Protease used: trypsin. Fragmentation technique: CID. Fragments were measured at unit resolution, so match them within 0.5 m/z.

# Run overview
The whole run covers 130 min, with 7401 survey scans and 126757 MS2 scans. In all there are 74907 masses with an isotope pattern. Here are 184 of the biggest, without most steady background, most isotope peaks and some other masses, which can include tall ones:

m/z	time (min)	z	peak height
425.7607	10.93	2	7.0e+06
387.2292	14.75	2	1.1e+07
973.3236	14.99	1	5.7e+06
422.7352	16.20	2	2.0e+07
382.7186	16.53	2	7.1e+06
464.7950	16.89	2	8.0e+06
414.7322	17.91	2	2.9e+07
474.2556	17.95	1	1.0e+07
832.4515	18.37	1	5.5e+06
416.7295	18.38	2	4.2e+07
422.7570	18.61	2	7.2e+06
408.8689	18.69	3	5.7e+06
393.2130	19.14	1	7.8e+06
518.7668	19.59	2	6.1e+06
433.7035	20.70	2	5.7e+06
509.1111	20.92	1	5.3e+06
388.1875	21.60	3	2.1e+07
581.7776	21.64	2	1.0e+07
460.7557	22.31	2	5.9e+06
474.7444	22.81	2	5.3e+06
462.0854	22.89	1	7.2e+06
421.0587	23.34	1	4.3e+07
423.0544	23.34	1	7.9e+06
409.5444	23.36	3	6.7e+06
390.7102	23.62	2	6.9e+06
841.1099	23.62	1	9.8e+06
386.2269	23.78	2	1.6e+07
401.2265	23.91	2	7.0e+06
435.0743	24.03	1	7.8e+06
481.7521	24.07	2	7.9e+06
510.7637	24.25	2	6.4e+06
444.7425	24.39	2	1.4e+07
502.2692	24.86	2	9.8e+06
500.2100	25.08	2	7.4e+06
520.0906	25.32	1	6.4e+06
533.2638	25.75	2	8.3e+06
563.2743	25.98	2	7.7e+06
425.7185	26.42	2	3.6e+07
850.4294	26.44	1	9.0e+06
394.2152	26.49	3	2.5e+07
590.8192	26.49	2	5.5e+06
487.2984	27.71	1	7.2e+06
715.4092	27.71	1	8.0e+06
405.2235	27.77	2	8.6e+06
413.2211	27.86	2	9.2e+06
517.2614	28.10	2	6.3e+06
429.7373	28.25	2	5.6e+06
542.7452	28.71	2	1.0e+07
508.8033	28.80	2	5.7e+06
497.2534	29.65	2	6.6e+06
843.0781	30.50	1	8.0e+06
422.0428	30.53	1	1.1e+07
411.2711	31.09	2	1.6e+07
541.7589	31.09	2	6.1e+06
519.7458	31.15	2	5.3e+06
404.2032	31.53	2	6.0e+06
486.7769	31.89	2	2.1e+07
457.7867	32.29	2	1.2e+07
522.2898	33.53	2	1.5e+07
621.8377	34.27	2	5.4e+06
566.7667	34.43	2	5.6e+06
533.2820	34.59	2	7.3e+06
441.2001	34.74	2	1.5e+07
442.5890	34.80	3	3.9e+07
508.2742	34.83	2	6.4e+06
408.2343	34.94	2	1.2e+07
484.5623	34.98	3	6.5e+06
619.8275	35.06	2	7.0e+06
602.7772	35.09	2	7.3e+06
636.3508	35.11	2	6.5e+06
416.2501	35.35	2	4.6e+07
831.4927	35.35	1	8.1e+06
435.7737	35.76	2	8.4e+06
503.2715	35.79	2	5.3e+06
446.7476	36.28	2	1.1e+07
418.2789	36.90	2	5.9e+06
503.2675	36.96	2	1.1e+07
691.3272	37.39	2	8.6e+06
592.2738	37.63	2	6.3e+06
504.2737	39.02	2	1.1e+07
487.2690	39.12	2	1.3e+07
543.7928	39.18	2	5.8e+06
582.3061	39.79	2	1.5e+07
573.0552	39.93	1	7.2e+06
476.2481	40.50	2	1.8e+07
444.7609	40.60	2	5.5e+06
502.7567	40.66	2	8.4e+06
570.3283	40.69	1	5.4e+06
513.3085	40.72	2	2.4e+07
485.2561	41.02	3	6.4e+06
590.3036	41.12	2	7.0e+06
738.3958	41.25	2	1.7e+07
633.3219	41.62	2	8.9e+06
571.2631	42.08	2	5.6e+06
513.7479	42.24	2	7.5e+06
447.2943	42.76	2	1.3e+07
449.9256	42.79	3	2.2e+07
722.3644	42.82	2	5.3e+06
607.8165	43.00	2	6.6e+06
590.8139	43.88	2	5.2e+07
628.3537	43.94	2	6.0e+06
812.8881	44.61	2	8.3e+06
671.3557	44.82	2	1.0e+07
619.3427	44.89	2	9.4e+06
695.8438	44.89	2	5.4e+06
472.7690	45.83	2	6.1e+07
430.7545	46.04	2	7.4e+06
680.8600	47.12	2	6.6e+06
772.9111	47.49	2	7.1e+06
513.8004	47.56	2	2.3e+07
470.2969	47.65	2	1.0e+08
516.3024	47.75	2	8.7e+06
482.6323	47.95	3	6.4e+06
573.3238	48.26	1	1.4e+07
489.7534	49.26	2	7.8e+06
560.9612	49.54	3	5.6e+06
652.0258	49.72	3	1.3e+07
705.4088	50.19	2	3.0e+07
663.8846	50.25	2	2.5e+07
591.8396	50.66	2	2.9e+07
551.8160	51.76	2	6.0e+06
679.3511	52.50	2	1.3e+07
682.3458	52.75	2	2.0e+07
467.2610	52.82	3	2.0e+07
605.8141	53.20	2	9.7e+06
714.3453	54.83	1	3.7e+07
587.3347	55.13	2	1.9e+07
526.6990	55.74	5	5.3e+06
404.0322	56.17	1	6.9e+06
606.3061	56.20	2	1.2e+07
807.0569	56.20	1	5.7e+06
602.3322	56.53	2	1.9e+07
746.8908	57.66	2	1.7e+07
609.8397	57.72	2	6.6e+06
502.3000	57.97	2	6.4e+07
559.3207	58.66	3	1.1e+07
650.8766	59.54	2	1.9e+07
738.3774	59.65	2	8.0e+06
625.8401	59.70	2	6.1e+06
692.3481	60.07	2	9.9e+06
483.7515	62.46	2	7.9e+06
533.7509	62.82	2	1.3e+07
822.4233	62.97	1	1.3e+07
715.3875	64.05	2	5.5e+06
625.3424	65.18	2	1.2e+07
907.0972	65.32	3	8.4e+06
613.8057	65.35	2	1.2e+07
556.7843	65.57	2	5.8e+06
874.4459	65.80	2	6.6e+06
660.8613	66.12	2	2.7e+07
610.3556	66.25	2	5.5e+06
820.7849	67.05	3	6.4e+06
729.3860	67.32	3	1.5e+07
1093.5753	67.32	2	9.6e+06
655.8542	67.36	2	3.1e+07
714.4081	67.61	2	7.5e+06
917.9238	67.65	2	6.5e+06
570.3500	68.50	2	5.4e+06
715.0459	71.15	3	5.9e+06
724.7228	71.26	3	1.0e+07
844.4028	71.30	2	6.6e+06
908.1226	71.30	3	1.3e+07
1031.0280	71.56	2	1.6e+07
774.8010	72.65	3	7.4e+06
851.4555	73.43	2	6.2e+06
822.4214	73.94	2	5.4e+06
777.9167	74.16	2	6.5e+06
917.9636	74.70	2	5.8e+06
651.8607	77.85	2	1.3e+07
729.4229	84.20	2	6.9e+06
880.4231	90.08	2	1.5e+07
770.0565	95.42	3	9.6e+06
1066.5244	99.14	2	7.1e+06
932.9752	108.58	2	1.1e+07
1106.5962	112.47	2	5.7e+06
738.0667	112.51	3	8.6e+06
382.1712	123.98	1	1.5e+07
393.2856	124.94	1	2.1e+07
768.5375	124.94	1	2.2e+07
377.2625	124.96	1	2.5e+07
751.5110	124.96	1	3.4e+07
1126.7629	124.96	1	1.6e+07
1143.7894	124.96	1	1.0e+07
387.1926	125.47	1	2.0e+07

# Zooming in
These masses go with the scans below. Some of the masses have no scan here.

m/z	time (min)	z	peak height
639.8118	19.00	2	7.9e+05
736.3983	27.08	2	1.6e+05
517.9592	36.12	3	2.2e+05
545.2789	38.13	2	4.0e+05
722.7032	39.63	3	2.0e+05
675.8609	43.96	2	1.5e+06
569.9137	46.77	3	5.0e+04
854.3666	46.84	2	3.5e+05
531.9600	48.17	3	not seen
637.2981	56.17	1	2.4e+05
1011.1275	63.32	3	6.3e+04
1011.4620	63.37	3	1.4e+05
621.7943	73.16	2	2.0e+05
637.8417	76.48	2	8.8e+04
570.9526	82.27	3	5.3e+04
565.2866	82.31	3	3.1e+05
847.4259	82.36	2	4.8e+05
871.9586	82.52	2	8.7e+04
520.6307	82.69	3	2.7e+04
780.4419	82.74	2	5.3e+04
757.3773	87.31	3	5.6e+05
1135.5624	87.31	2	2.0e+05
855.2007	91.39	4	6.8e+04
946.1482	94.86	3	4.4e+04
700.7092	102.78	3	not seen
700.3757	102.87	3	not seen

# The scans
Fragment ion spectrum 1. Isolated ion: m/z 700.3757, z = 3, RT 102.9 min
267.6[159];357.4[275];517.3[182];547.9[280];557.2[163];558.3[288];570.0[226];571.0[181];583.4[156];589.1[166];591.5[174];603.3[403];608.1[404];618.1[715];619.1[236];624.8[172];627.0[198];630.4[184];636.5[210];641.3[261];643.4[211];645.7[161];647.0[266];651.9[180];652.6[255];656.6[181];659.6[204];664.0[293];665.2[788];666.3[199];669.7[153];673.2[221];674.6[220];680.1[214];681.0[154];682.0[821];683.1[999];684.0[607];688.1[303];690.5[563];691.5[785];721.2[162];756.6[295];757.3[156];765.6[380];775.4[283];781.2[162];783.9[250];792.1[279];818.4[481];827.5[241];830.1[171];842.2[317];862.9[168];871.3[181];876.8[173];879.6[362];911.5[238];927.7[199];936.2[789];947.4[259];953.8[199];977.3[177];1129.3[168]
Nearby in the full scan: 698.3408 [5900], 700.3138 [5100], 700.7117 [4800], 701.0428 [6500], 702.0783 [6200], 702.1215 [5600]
Sequence: DLLDILLDKLEDDAAAEVK
Certainty: firm
Interpreted peaks: y17^2 936.2; y8 818.4; y14^2 765.6; y16^2 879.6; b13^2 or y14-H2O^2 756.6; b14^2 792.1; b11^2 641.3; y9 947.4; y12^2 652.6; b15^2 827.5; b8 911.5; y5 517.3; b18^2 977.3; b16^2 862.9

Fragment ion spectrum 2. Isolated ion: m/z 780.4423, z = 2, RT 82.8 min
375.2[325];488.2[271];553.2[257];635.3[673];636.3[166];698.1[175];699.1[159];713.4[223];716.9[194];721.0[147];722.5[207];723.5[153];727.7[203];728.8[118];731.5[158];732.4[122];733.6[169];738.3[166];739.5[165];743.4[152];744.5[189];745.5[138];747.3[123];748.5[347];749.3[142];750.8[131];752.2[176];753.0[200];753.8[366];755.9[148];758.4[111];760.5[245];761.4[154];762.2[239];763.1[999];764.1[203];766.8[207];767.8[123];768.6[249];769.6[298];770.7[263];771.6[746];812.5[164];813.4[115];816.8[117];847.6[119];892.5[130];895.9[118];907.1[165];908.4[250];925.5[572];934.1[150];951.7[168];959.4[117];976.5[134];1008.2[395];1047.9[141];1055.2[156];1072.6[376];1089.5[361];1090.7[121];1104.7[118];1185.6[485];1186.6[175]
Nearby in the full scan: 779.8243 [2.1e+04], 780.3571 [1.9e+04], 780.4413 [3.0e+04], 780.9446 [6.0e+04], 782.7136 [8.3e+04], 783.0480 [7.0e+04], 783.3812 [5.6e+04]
Sequence: AANTLLEVLFLNNK
Certainty: firm
Interpreted peaks: precursor-H2O^2 771.6; y5 635.3; b9 925.5; b11 1185.6; b10 1072.6; y9 1089.5; y6 748.5; y3 375.2; y4 488.2; b7 713.4; b11 iso1 1186.6; y5 iso1 636.3; b8 812.5; y8 976.5; y7 847.6

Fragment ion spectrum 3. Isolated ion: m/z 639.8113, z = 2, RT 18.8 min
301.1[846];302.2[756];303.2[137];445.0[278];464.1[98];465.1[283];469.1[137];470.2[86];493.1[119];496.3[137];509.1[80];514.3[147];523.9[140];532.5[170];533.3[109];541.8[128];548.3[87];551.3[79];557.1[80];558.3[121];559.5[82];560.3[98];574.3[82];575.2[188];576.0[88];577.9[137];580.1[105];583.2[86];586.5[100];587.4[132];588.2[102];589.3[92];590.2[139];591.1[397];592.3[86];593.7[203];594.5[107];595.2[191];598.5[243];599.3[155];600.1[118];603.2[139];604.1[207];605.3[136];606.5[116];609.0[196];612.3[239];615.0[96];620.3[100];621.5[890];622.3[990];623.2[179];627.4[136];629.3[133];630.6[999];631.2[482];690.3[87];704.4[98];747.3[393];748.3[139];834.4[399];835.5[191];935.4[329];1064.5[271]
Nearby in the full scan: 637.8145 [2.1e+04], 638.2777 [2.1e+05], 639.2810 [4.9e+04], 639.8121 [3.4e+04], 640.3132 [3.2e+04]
Sequence: LTETSGDSGANVK
Certainty: firm
Interpreted peaks: precursor-H2O^2 630.6; y9 834.4; y8 747.3; y10 935.4; b4 445.0; y11 1064.5; y9 iso1 835.5; y6 575.2; b5-H2O 514.3; y8 iso1 748.3; y6-NH3 558.3; b7 704.4; y6 iso1 576.0; y7 690.3

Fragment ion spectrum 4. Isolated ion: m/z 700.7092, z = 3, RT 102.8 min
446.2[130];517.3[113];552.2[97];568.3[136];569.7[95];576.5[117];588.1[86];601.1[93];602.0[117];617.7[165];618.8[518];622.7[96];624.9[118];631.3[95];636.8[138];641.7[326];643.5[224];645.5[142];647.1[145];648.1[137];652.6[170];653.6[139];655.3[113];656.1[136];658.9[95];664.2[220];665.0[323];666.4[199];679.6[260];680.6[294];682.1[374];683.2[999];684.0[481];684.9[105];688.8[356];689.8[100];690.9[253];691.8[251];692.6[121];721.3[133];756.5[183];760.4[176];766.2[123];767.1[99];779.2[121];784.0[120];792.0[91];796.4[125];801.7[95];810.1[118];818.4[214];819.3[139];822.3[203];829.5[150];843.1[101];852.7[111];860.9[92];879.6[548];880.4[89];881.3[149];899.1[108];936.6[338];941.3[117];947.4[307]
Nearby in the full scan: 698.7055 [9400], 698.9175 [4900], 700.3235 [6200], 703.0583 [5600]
Sequence: DLLDILLDKLEDDAAAEVK isolated at M+1
Certainty: firm
Interpreted peaks: b6 683.2; y16^2 879.6; b6 iso1 684.0; b11^2 641.7; y9 947.4; y8 818.4; b13^2 or y14-H2O^2 756.5; y8 iso1 819.3; y4 446.2; b7 796.4; y5 517.3; b14^2 792.0

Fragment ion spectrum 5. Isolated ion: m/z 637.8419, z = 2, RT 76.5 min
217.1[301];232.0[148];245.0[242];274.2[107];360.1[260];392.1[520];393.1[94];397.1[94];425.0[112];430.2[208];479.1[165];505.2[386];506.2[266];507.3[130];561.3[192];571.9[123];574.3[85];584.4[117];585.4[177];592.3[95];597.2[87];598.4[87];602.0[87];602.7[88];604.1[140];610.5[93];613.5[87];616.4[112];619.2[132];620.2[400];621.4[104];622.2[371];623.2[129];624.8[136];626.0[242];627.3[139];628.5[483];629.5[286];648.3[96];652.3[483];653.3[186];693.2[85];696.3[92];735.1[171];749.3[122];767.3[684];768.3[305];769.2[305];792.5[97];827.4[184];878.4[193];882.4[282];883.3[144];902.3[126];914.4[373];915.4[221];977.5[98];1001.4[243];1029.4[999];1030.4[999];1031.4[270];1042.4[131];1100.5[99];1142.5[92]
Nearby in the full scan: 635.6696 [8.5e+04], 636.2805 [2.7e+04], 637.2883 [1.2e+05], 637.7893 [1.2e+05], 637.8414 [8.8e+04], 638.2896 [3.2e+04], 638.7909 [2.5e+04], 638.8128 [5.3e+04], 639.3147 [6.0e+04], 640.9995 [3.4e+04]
Sequence: [+42.0106]-AALVETSMGVVR
Certainty: firm
Interpreted peaks: precursor-H2O^2 628.5; b10 1001.4; y4 430.2; y8 878.4; y5 561.3; b8-H2O 827.4; b6 627.3; b9 902.3; y7 749.3; y2 274.2; b11 1100.5; y9 977.5; y6 648.3; b4 397.1; b7-H2O 696.3

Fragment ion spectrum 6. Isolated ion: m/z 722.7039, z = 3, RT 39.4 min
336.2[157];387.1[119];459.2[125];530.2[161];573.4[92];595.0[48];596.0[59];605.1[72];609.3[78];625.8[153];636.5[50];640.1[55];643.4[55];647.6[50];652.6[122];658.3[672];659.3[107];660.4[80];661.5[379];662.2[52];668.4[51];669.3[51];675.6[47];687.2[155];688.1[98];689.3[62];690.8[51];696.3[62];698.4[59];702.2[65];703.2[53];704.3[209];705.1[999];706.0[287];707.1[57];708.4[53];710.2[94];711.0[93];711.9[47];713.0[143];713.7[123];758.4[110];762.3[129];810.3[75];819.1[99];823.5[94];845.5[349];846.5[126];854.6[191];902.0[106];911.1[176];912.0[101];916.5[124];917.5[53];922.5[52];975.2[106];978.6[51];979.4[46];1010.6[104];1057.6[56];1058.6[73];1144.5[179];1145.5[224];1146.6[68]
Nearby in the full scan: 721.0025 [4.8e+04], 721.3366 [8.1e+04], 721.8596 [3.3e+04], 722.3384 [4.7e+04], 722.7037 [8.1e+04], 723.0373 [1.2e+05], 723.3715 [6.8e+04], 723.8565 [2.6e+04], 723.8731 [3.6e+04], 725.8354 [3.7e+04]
Sequence: VMIHQPSGGASGQASDIAIQAK
Certainty: firm
Interpreted peaks: b15^2 705.1; b14^2 661.5; y8 845.5; b18^2 854.6; b19^2 911.1; y5 530.2; y15^2 687.2; b13^2 625.8; b16^2 762.3; y8 iso1 846.5; y4 459.2; y9 916.5; y7 758.4; b19-H2O^2 902.0; b20^2 975.2; b21^2 1010.6; b17^2 819.1; b5 609.3; y6 643.4; y9 iso1 917.5; b10 978.6; y12^2 595.0

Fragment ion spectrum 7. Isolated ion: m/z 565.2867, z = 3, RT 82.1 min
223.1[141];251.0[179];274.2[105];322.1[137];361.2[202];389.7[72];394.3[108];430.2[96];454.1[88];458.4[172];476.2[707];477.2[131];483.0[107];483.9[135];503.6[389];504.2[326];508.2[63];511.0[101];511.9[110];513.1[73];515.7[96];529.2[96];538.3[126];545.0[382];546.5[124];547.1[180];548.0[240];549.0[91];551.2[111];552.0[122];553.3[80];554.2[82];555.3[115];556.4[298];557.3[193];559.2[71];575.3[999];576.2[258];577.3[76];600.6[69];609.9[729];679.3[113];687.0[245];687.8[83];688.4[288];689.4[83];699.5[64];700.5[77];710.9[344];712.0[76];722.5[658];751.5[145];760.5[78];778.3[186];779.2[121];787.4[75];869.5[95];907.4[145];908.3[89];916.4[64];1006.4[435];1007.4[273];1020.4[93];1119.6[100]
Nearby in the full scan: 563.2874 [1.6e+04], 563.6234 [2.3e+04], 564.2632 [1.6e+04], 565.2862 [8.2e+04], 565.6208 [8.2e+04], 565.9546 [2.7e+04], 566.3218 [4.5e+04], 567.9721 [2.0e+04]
Sequence: SYAPEMVEVLVDSVR
Certainty: firm
Interpreted peaks: y5 575.3; b11^2 609.9; y4 476.2; y13^2 722.5; b9 1006.4; b9^2 503.6; b13^2 710.9; y6 688.4; b9 iso1 1007.4; y5 iso1 576.2; y12^2 687.0; y3 361.2; b7 778.3; b2 251.0; b14-H2O^2 751.5; b8 907.4; a2 223.1; b3 322.1; y4 iso1 477.2; b7 iso1 779.2; b6 679.3; b10-H2O^2 551.2; y7^2 394.3; y2 274.2; b10 1119.6; b8 iso1 908.3; b8^2 454.1; y6 iso1 689.4; b14^2 760.5; y7 787.4; b7^2 389.7; precursor-H2O^3 559.2; y8 916.4; y9^2 508.2

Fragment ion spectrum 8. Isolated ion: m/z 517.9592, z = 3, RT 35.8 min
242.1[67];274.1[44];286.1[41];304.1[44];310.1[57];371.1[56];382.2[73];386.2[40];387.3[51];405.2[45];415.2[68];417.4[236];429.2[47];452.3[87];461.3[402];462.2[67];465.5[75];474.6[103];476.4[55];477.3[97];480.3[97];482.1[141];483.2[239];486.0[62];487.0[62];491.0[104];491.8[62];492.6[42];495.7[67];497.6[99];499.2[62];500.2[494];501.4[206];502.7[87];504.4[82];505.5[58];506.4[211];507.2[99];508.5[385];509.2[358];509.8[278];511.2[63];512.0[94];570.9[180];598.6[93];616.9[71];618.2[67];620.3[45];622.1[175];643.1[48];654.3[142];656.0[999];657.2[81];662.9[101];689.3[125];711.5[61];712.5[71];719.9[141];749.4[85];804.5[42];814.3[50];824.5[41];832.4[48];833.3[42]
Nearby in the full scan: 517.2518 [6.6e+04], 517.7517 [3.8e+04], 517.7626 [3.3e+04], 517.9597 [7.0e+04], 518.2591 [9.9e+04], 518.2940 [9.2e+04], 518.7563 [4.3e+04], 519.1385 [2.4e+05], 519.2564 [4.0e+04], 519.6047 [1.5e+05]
Sequence: not identified

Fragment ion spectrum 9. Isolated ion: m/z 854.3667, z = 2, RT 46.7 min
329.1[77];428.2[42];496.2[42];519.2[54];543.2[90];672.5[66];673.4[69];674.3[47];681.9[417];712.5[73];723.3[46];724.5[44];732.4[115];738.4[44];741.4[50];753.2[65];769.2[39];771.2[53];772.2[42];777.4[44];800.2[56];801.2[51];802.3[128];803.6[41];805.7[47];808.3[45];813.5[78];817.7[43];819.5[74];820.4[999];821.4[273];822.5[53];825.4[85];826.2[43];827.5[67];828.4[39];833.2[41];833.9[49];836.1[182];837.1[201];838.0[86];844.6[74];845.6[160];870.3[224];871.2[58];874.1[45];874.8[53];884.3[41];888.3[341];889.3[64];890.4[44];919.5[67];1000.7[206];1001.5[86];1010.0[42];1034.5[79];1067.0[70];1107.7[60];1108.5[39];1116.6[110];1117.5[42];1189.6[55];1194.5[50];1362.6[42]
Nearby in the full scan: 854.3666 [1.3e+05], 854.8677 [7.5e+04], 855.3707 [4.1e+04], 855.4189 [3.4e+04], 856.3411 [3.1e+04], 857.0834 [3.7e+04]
Sequence: EDTPAC[+57.0215]DVPGFENTR
Certainty: firm
Interpreted peaks: y7 820.4; y12^2 681.9; b8 888.3; y7 iso1 821.4; b8-H2O 870.3; precursor-H2O^2 845.6; y7-H2O 802.3; y13^2 732.4; y9 1034.5; y8 919.5; b8 iso1 889.3; b8-H2O iso1 871.2; b11 1189.6; y4 519.2; b7-H2O 771.2; y10 1194.5; y6 723.3; b5-H2O 496.2; y12 1362.6

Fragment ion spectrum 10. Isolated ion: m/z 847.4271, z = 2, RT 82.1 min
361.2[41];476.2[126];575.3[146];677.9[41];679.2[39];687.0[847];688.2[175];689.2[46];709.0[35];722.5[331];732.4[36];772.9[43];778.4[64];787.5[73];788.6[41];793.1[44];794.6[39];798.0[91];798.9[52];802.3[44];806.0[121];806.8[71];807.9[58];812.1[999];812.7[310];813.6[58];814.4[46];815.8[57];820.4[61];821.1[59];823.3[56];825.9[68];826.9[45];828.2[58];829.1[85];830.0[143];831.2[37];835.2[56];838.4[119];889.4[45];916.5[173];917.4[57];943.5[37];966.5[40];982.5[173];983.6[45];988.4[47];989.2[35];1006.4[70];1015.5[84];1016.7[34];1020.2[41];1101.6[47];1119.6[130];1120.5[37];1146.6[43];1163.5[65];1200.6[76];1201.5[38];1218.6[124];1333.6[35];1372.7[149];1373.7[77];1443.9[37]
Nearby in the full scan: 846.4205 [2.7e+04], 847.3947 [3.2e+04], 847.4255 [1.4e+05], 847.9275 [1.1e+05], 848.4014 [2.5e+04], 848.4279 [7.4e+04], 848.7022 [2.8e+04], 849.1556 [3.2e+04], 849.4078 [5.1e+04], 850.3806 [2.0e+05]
Same neutral mass as scan 7, in a different charge state and at about the same time. Shared peaks include that scan's b10, y3, y4, y5, y7, y8, y12^2 and y13^2.
Sequence: SYAPEMVEVLVDSVR
Certainty: firm
Interpreted peaks: y12^2 687.0; y13^2 722.5; y8 916.5; y12 1372.7; y5 575.3; b10 1119.6; y4 476.2; b11 1218.6; precursor-H2O^2 838.4; y9 1015.5; y12 iso1 1373.7; b11-H2O 1200.6; y7 787.5; b9 1006.4; b7 778.4; y8 iso1 917.4; b9-H2O 988.4; b10-H2O 1101.6; b8-H2O 889.4; y10 1146.6; y7 iso1 788.6; y3 361.2; b6 679.2; b11-H2O iso1 1201.5; b10 iso1 1120.5; b12 1333.6; b9-H2O iso1 989.2

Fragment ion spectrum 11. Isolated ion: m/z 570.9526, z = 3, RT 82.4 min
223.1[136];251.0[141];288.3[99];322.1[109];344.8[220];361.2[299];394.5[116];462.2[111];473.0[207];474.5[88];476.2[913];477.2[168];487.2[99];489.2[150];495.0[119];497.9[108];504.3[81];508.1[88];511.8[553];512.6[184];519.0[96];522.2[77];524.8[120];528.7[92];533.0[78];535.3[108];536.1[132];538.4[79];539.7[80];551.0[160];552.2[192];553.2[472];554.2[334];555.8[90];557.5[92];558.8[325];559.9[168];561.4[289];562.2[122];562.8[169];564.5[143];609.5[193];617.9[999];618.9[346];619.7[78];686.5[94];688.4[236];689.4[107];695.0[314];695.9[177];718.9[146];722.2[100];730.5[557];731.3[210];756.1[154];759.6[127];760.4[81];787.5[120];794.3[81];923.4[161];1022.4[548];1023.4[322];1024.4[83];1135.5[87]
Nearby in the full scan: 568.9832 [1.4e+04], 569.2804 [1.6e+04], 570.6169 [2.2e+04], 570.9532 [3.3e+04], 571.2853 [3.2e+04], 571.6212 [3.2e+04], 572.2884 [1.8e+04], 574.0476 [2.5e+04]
Sequence: SYAPEM[+15.9949]VEVLVDSVR isolated at M+1
Certainty: firm
Interpreted peaks: b11^2 617.9; y4 476.2; y13^2 730.5; b9^2 511.8; b9 1022.4; b9 iso1 1023.4; y12^2 695.0; y3 361.2; y6 688.4; y6^2 344.8; y4 iso1 477.2; b8 923.4; b13^2 718.9; b2 251.0; a2 223.1; y7 787.5; y7^2 394.5; b8^2 462.2; b3 322.1; y6 iso1 689.4; y5^2 288.3; b10 1135.5; b7 794.3

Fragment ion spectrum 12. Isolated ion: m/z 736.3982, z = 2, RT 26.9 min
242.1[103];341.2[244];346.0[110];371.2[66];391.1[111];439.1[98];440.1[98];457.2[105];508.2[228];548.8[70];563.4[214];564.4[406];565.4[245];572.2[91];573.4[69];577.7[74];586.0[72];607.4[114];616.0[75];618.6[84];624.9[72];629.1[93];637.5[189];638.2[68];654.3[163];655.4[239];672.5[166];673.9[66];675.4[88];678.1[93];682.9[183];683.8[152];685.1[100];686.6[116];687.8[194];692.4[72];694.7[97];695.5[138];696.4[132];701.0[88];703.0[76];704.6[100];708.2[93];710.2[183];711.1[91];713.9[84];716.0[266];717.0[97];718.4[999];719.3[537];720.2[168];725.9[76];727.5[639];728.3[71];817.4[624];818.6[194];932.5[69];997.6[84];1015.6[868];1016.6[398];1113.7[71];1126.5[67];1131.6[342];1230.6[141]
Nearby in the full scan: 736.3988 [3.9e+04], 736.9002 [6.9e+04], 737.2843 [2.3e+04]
Sequence: LQSQPTPPPGQPPK
Certainty: good
Interpreted peaks: y10 1015.6; precursor-H2O^2 727.5; y8 817.4; y10 iso1 1016.6; b11 1131.6; y3 341.2; b6 655.4; y10^2 or y5-H2O 508.2; y8 iso1 818.6; y12 1230.6; b4 457.2; b2 242.1; y11^2 572.2; y10-H2O 997.6; y12^2 616.0; b11-H2O 1113.7; b6-NH3 638.2; y11-NH3 1126.5

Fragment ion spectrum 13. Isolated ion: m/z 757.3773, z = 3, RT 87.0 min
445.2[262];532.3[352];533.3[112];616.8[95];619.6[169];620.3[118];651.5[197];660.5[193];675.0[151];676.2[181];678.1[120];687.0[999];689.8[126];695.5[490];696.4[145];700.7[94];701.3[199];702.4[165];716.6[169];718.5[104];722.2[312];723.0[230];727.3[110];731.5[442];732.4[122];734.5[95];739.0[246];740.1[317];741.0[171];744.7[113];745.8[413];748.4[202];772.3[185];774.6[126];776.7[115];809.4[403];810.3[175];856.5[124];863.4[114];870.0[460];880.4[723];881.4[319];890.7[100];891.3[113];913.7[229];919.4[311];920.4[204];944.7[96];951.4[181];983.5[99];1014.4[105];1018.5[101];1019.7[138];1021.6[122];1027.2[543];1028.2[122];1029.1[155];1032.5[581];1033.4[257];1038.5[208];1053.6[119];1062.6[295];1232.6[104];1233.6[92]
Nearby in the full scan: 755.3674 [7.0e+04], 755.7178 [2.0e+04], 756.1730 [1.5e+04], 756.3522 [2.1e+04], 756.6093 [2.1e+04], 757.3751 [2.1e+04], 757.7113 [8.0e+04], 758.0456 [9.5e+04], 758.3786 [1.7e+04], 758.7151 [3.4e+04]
Sequence: LTDEEIAFIAESAANYSNLAK
Certainty: firm
Interpreted peaks: b13-H2O^2 687.0; y8 880.4; b9 1032.5; b19^2 1027.2; y6 695.5; b16^2 870.0; b14^2 731.5; y7 809.4; y5 532.3; y8 iso1 881.4; b8 919.4; b20^2 1062.6; y4 445.2; b9 iso1 1033.4; b17^2 913.7; y10 1038.5; b8 iso1 920.4; b6 701.3; b12^2 660.5; b7 772.3; y9 951.4; y7 iso1 810.3; y6 iso1 696.4; b20-H2O^2 1053.6; y8-NH3 863.4; y5 iso1 533.3; b11 1232.6; b11^2 616.8; b11 iso1 1233.6

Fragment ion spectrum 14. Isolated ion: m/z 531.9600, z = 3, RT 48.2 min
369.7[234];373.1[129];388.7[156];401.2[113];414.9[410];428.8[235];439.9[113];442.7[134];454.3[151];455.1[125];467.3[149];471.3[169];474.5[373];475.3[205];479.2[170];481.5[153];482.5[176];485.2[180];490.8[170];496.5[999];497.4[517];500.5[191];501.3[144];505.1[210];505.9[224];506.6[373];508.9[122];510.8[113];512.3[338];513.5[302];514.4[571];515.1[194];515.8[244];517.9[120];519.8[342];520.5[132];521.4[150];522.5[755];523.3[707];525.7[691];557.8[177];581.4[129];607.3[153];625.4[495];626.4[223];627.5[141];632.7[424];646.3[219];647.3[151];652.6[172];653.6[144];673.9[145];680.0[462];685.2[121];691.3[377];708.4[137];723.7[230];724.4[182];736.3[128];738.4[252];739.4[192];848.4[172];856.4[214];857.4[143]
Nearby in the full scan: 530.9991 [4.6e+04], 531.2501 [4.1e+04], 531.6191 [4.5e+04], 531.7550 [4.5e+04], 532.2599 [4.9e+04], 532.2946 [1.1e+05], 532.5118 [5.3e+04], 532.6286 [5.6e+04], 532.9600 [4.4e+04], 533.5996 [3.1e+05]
Sequence: C[+57.0215]ELKDPLILIHDK
Certainty: firm
Interpreted peaks: y5 625.4; y4 512.3; y6 738.4; b7^2 428.8; y6^2 369.7; y5 iso1 626.4; b5 646.3; b7 856.4; b12^2 724.4; y5-H2O 607.3; b7 iso1 857.4

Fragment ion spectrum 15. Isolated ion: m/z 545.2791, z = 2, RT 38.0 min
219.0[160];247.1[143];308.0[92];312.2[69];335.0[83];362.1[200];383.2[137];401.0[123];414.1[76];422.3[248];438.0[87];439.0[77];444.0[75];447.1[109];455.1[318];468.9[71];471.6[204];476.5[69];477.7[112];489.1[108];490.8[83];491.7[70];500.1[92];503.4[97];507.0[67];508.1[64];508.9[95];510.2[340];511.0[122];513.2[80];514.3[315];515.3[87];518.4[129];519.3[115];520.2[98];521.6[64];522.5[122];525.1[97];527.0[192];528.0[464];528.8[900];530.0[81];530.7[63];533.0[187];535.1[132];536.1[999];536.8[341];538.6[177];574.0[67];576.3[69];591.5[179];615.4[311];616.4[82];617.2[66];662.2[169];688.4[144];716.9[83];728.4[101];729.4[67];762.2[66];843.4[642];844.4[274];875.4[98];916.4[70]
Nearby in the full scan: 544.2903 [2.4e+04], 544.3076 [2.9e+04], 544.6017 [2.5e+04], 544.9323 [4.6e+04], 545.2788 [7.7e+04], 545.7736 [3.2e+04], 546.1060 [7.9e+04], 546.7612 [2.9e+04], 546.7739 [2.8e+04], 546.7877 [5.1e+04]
Sequence: FVDLTMAHR
Certainty: firm
Interpreted peaks: precursor-H2O^2 536.1; y7 843.4; y4 514.3; y5 615.4; y7 iso1 844.4; y7^2 422.3; b3 362.1; b2 247.1; y3 383.2; y6 728.4; y4 iso1 515.3; y5 iso1 616.4; b5 576.3; y2 312.2

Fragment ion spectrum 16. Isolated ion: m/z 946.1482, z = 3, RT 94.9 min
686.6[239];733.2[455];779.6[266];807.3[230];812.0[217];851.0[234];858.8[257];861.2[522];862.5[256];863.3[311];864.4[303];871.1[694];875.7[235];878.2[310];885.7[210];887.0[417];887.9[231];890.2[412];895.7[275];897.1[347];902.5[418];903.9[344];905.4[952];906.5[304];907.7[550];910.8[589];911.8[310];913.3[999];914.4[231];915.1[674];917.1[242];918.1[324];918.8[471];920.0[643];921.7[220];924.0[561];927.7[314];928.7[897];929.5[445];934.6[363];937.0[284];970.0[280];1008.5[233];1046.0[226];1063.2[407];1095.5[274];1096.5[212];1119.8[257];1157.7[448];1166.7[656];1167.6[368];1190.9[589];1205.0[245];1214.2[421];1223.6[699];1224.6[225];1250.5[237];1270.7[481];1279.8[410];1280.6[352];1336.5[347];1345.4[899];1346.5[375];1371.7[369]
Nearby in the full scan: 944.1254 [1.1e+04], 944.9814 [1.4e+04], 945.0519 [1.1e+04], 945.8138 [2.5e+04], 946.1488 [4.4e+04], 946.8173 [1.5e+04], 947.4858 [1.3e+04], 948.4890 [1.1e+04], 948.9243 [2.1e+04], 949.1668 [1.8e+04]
Sequence: TVVC[+57.0215]TIHQPSIDIFESFDELLLMK isolated at M+1
Certainty: good
Interpreted peaks: b23^2 1345.4; b15^2 871.1; b20^2 1166.7; y7 861.2; b13^2 733.2; b22^2 1279.8; y11 1371.7; y9 1095.5; y11^2 686.6; y8 1008.5; y9 iso1 1096.5

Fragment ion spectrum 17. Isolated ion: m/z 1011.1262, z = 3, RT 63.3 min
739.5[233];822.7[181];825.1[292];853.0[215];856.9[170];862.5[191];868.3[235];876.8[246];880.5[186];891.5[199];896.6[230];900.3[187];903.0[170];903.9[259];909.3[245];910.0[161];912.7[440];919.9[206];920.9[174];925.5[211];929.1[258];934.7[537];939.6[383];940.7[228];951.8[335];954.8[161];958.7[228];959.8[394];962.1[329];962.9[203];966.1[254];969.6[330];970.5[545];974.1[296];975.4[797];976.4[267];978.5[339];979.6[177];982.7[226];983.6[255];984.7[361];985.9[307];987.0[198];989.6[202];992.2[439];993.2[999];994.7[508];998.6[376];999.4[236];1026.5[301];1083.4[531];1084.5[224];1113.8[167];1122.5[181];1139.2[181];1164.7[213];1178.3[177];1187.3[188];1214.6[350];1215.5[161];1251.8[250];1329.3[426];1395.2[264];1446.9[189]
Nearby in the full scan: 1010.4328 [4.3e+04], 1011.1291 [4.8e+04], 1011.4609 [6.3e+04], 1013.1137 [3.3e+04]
Sequence: LEGTEEETFKPAIEQDMGSAEEAYAGTK
Certainty: good
Interpreted peaks: b17^2 975.4; y18^2 934.7; y11 1083.4; y9 939.6; y19^2 998.6; y12 1214.6; y10 1026.5; y26^2 1395.2; b17-H2O^2 966.1; y23^2 1251.8; b16^2 909.3; y8 868.3; y7 739.5; y9 iso1 940.7; y11 iso1 1084.5; b10 1164.7; y22^2 1187.3; y21^2 1122.5; y12 iso1 1215.5

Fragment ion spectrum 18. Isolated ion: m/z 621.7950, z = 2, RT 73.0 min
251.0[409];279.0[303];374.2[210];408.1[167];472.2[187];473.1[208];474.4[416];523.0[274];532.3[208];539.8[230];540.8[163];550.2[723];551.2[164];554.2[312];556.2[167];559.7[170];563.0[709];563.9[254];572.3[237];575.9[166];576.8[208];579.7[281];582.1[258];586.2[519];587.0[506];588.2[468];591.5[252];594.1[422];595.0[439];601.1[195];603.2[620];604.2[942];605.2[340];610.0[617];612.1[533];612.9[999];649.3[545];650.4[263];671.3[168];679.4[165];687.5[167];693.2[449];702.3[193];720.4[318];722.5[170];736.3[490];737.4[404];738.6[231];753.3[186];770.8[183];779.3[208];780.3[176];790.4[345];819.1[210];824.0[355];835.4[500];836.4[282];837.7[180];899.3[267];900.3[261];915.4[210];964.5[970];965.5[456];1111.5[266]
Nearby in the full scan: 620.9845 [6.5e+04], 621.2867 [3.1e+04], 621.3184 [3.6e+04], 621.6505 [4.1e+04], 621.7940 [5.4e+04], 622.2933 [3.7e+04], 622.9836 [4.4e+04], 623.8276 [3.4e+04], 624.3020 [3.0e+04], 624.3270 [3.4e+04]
Sequence: MFEDAVDLFR
Certainty: firm
Interpreted peaks: precursor-H2O^2 612.9; y8 964.5; y4 550.2; y5 649.3; y7 835.4; y8 iso1 965.5; b6 693.2; b5 594.1; a2 251.0; y6 720.4; b2 279.0; y7 iso1 836.4; b4 523.0; y9 1111.5; y5 iso1 650.4; y4-H2O 532.3; b3 408.1; y9^2 556.2; y4 iso1 551.2

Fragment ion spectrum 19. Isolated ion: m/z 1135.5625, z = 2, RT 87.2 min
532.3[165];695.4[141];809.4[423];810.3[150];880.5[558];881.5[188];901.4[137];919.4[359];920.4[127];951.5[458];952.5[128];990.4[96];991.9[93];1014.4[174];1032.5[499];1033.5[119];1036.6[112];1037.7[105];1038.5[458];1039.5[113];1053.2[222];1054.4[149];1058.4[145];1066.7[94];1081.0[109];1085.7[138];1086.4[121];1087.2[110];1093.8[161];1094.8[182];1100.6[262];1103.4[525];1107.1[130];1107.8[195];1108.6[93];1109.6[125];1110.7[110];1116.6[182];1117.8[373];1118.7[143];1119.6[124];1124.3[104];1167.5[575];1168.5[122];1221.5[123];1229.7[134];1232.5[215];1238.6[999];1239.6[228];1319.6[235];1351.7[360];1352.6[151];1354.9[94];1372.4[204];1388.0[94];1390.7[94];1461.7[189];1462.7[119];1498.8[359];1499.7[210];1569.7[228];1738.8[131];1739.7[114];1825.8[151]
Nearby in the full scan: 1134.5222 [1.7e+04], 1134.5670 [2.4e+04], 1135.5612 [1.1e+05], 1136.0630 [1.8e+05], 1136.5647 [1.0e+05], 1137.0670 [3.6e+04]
Same neutral mass as scan 13, at another charge and at about the same time. Shared peaks include that scan's b9, b11, y5, y6, y7, y8, y9 and y10.
Sequence: LTDEEIAFIAESAANYSNLAK
Certainty: firm
Interpreted peaks: y12 1238.6; y11 1167.5; y8 880.5; b10 1103.4; b9 1032.5; y10 1038.5; y9 951.5; y7 809.4; y13 1351.7; b8 919.4; y14 1498.8; b12 1319.6; y12 iso1 1239.6; y15 1569.7; b11 1232.5; y14 iso1 1499.7; b14 1461.7; y8 iso1 881.5; b9-H2O 1014.4; y5 532.3; y13 iso1 1352.6; b17 1825.8; y7 iso1 810.3; y6 695.4; b8-H2O 901.4; b16 1738.8; y9 iso1 952.5; b8 iso1 920.4; y11 iso1 1168.5; b14 iso1 1462.7; b9 iso1 1033.5; b16 iso1 1739.7; y10 iso1 1039.5; b13 1390.7

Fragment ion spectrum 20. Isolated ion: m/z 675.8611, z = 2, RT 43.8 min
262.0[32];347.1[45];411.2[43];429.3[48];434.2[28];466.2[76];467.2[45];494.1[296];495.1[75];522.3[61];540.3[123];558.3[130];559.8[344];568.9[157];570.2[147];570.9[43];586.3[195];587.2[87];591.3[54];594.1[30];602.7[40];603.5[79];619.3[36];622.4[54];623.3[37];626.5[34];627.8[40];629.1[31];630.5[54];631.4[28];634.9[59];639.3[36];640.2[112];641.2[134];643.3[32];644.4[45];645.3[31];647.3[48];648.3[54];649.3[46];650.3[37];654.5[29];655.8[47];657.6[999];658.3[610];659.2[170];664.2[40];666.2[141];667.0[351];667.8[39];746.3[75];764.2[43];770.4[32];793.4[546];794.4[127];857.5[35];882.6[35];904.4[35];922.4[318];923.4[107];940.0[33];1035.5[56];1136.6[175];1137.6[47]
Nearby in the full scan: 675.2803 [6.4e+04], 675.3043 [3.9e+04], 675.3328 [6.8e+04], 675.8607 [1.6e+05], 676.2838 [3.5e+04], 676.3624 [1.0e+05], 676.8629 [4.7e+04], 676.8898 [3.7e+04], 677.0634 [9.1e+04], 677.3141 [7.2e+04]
Sequence: LTTIEPVYDTAK
Certainty: firm
Interpreted peaks: y7 793.4; precursor-H2O^2 667.0; y10-H2O^2 559.8; y8 922.4; y10 1136.6; y10^2 568.9; b5 558.3; y7 iso1 794.4; b5-H2O 540.3; y8 iso1 923.4; y9 1035.5; b4 429.3; y10 iso1 1137.6; b4-H2O 411.2; y11^2 619.3; y8-H2O 904.4; y4 434.2

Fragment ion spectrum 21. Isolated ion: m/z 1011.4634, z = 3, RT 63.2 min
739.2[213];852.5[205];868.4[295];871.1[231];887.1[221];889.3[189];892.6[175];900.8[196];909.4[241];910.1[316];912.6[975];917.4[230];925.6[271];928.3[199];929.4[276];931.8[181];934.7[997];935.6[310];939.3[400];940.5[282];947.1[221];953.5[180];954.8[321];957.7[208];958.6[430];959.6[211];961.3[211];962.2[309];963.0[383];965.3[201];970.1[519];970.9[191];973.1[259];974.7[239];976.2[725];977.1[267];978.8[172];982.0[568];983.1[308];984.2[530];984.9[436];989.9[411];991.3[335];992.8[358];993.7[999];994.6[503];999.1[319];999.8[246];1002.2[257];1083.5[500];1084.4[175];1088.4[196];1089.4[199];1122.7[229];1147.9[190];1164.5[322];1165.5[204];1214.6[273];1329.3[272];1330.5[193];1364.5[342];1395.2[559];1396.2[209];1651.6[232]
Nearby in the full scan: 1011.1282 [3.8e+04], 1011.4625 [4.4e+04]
Sequence: LEGTEEETFKPAIEQDMGSAEEAYAGTK isolated at M+1
Certainty: good
Interpreted peaks: y18^2 934.7; y26^2 1395.2; y11 1083.5; y9 939.3; b25^2 1364.5; b10 1164.5; y8 868.4; y9 iso1 940.5; y12 1214.6; b16^2 909.4; y21^2 1122.7; y7 739.2; b10 iso1 1165.5; b8 889.3; y11 iso1 1084.4

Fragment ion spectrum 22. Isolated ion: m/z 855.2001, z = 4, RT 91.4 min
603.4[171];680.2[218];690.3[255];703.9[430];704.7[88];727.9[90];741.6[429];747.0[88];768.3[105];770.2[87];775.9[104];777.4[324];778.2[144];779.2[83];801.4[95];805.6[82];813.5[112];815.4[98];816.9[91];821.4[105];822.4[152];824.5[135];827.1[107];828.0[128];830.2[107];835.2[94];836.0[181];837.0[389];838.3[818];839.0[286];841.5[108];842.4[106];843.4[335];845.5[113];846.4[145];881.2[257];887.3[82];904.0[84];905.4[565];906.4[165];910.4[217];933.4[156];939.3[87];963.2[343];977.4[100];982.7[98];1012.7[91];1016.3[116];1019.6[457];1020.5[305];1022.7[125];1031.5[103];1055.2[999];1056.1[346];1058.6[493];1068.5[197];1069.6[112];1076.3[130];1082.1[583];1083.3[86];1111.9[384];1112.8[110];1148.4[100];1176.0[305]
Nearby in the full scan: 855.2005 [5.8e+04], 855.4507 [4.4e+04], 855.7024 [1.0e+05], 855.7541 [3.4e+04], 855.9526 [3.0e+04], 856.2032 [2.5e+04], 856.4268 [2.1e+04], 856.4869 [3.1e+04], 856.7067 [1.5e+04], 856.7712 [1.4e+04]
Sequence: ILGVHIMSPGAGEIIHEAVLALQYGASSEDIAR
Certainty: firm
Interpreted peaks: b21^2 1055.2; b32^3 1082.1; y9 905.4; b20^2 1019.6; b21^3 703.9; b22^3 741.6; b22^2 1111.9; b19^2 963.2; y7 777.4; b23^2 1176.0; y6 690.3; y10 1068.5; y5 603.4; y9 iso1 906.4; y7 iso1 778.2; b16^2 813.5; y10 iso1 1069.6

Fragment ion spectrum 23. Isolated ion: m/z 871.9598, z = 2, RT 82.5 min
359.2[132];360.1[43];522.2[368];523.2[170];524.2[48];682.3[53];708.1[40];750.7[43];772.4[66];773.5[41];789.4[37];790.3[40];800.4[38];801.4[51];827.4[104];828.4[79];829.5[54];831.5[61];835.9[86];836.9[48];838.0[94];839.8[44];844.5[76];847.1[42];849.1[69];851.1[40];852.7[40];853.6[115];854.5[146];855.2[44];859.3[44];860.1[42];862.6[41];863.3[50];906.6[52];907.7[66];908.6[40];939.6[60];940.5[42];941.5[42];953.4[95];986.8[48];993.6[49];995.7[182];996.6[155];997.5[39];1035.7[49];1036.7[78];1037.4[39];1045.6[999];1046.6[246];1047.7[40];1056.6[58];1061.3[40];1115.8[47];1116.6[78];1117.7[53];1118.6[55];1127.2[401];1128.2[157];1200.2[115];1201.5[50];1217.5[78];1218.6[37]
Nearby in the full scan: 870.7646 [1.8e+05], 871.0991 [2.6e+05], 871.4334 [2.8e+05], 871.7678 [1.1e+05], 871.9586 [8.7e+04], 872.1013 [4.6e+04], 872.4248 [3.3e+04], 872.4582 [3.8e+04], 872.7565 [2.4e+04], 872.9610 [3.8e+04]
Sequence: EIVLATYN[+0.9840]GVVNFFR
Certainty: speculative
Interpreted peaks: y8 953.4; y9 1116.6; y10 1217.5; b7-H2O 772.4; y9 iso1 1117.7; y5 682.3; b7-H2O iso1 773.5; b7 790.3; y10 iso1 1218.6

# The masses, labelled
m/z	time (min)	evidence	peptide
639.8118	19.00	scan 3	LTETSGDSGANVK
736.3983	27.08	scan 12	LQSQPTPPPGQPPK
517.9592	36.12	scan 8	unlabelled
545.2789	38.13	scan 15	FVDLTMAHR
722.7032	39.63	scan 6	VMIHQPSGGASGQASDIAIQAK
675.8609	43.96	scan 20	LTTIEPVYDTAK
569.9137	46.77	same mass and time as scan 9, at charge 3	EDTPAC[+57.0215]DVPGFENTR
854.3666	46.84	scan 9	EDTPAC[+57.0215]DVPGFENTR
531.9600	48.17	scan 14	C[+57.0215]ELKDPLILIHDK
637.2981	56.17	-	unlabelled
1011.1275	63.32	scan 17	LEGTEEETFKPAIEQDMGSAEEAYAGTK
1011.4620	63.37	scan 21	LEGTEEETFKPAIEQDMGSAEEAYAGTK isolated at M+1
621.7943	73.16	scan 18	MFEDAVDLFR
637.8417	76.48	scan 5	[+42.0106]-AALVETSMGVVR
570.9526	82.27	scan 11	SYAPEM[+15.9949]VEVLVDSVR isolated at M+1
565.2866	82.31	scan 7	SYAPEMVEVLVDSVR
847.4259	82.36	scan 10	SYAPEMVEVLVDSVR
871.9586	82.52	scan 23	EIVLATYN[+0.9840]GVVNFFR (only a guess)
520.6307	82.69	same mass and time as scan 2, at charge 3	AANTLLEVLFLNNK
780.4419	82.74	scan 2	AANTLLEVLFLNNK
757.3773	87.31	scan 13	LTDEEIAFIAESAANYSNLAK
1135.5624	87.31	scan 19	LTDEEIAFIAESAANYSNLAK
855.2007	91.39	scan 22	ILGVHIMSPGAGEIIHEAVLALQYGASSEDIAR
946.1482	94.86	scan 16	TVVC[+57.0215]TIHQPSIDIFESFDELLLMK isolated at M+1
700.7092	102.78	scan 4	DLLDILLDKLEDDAAAEVK isolated at M+1
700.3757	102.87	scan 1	DLLDILLDKLEDDAAAEVK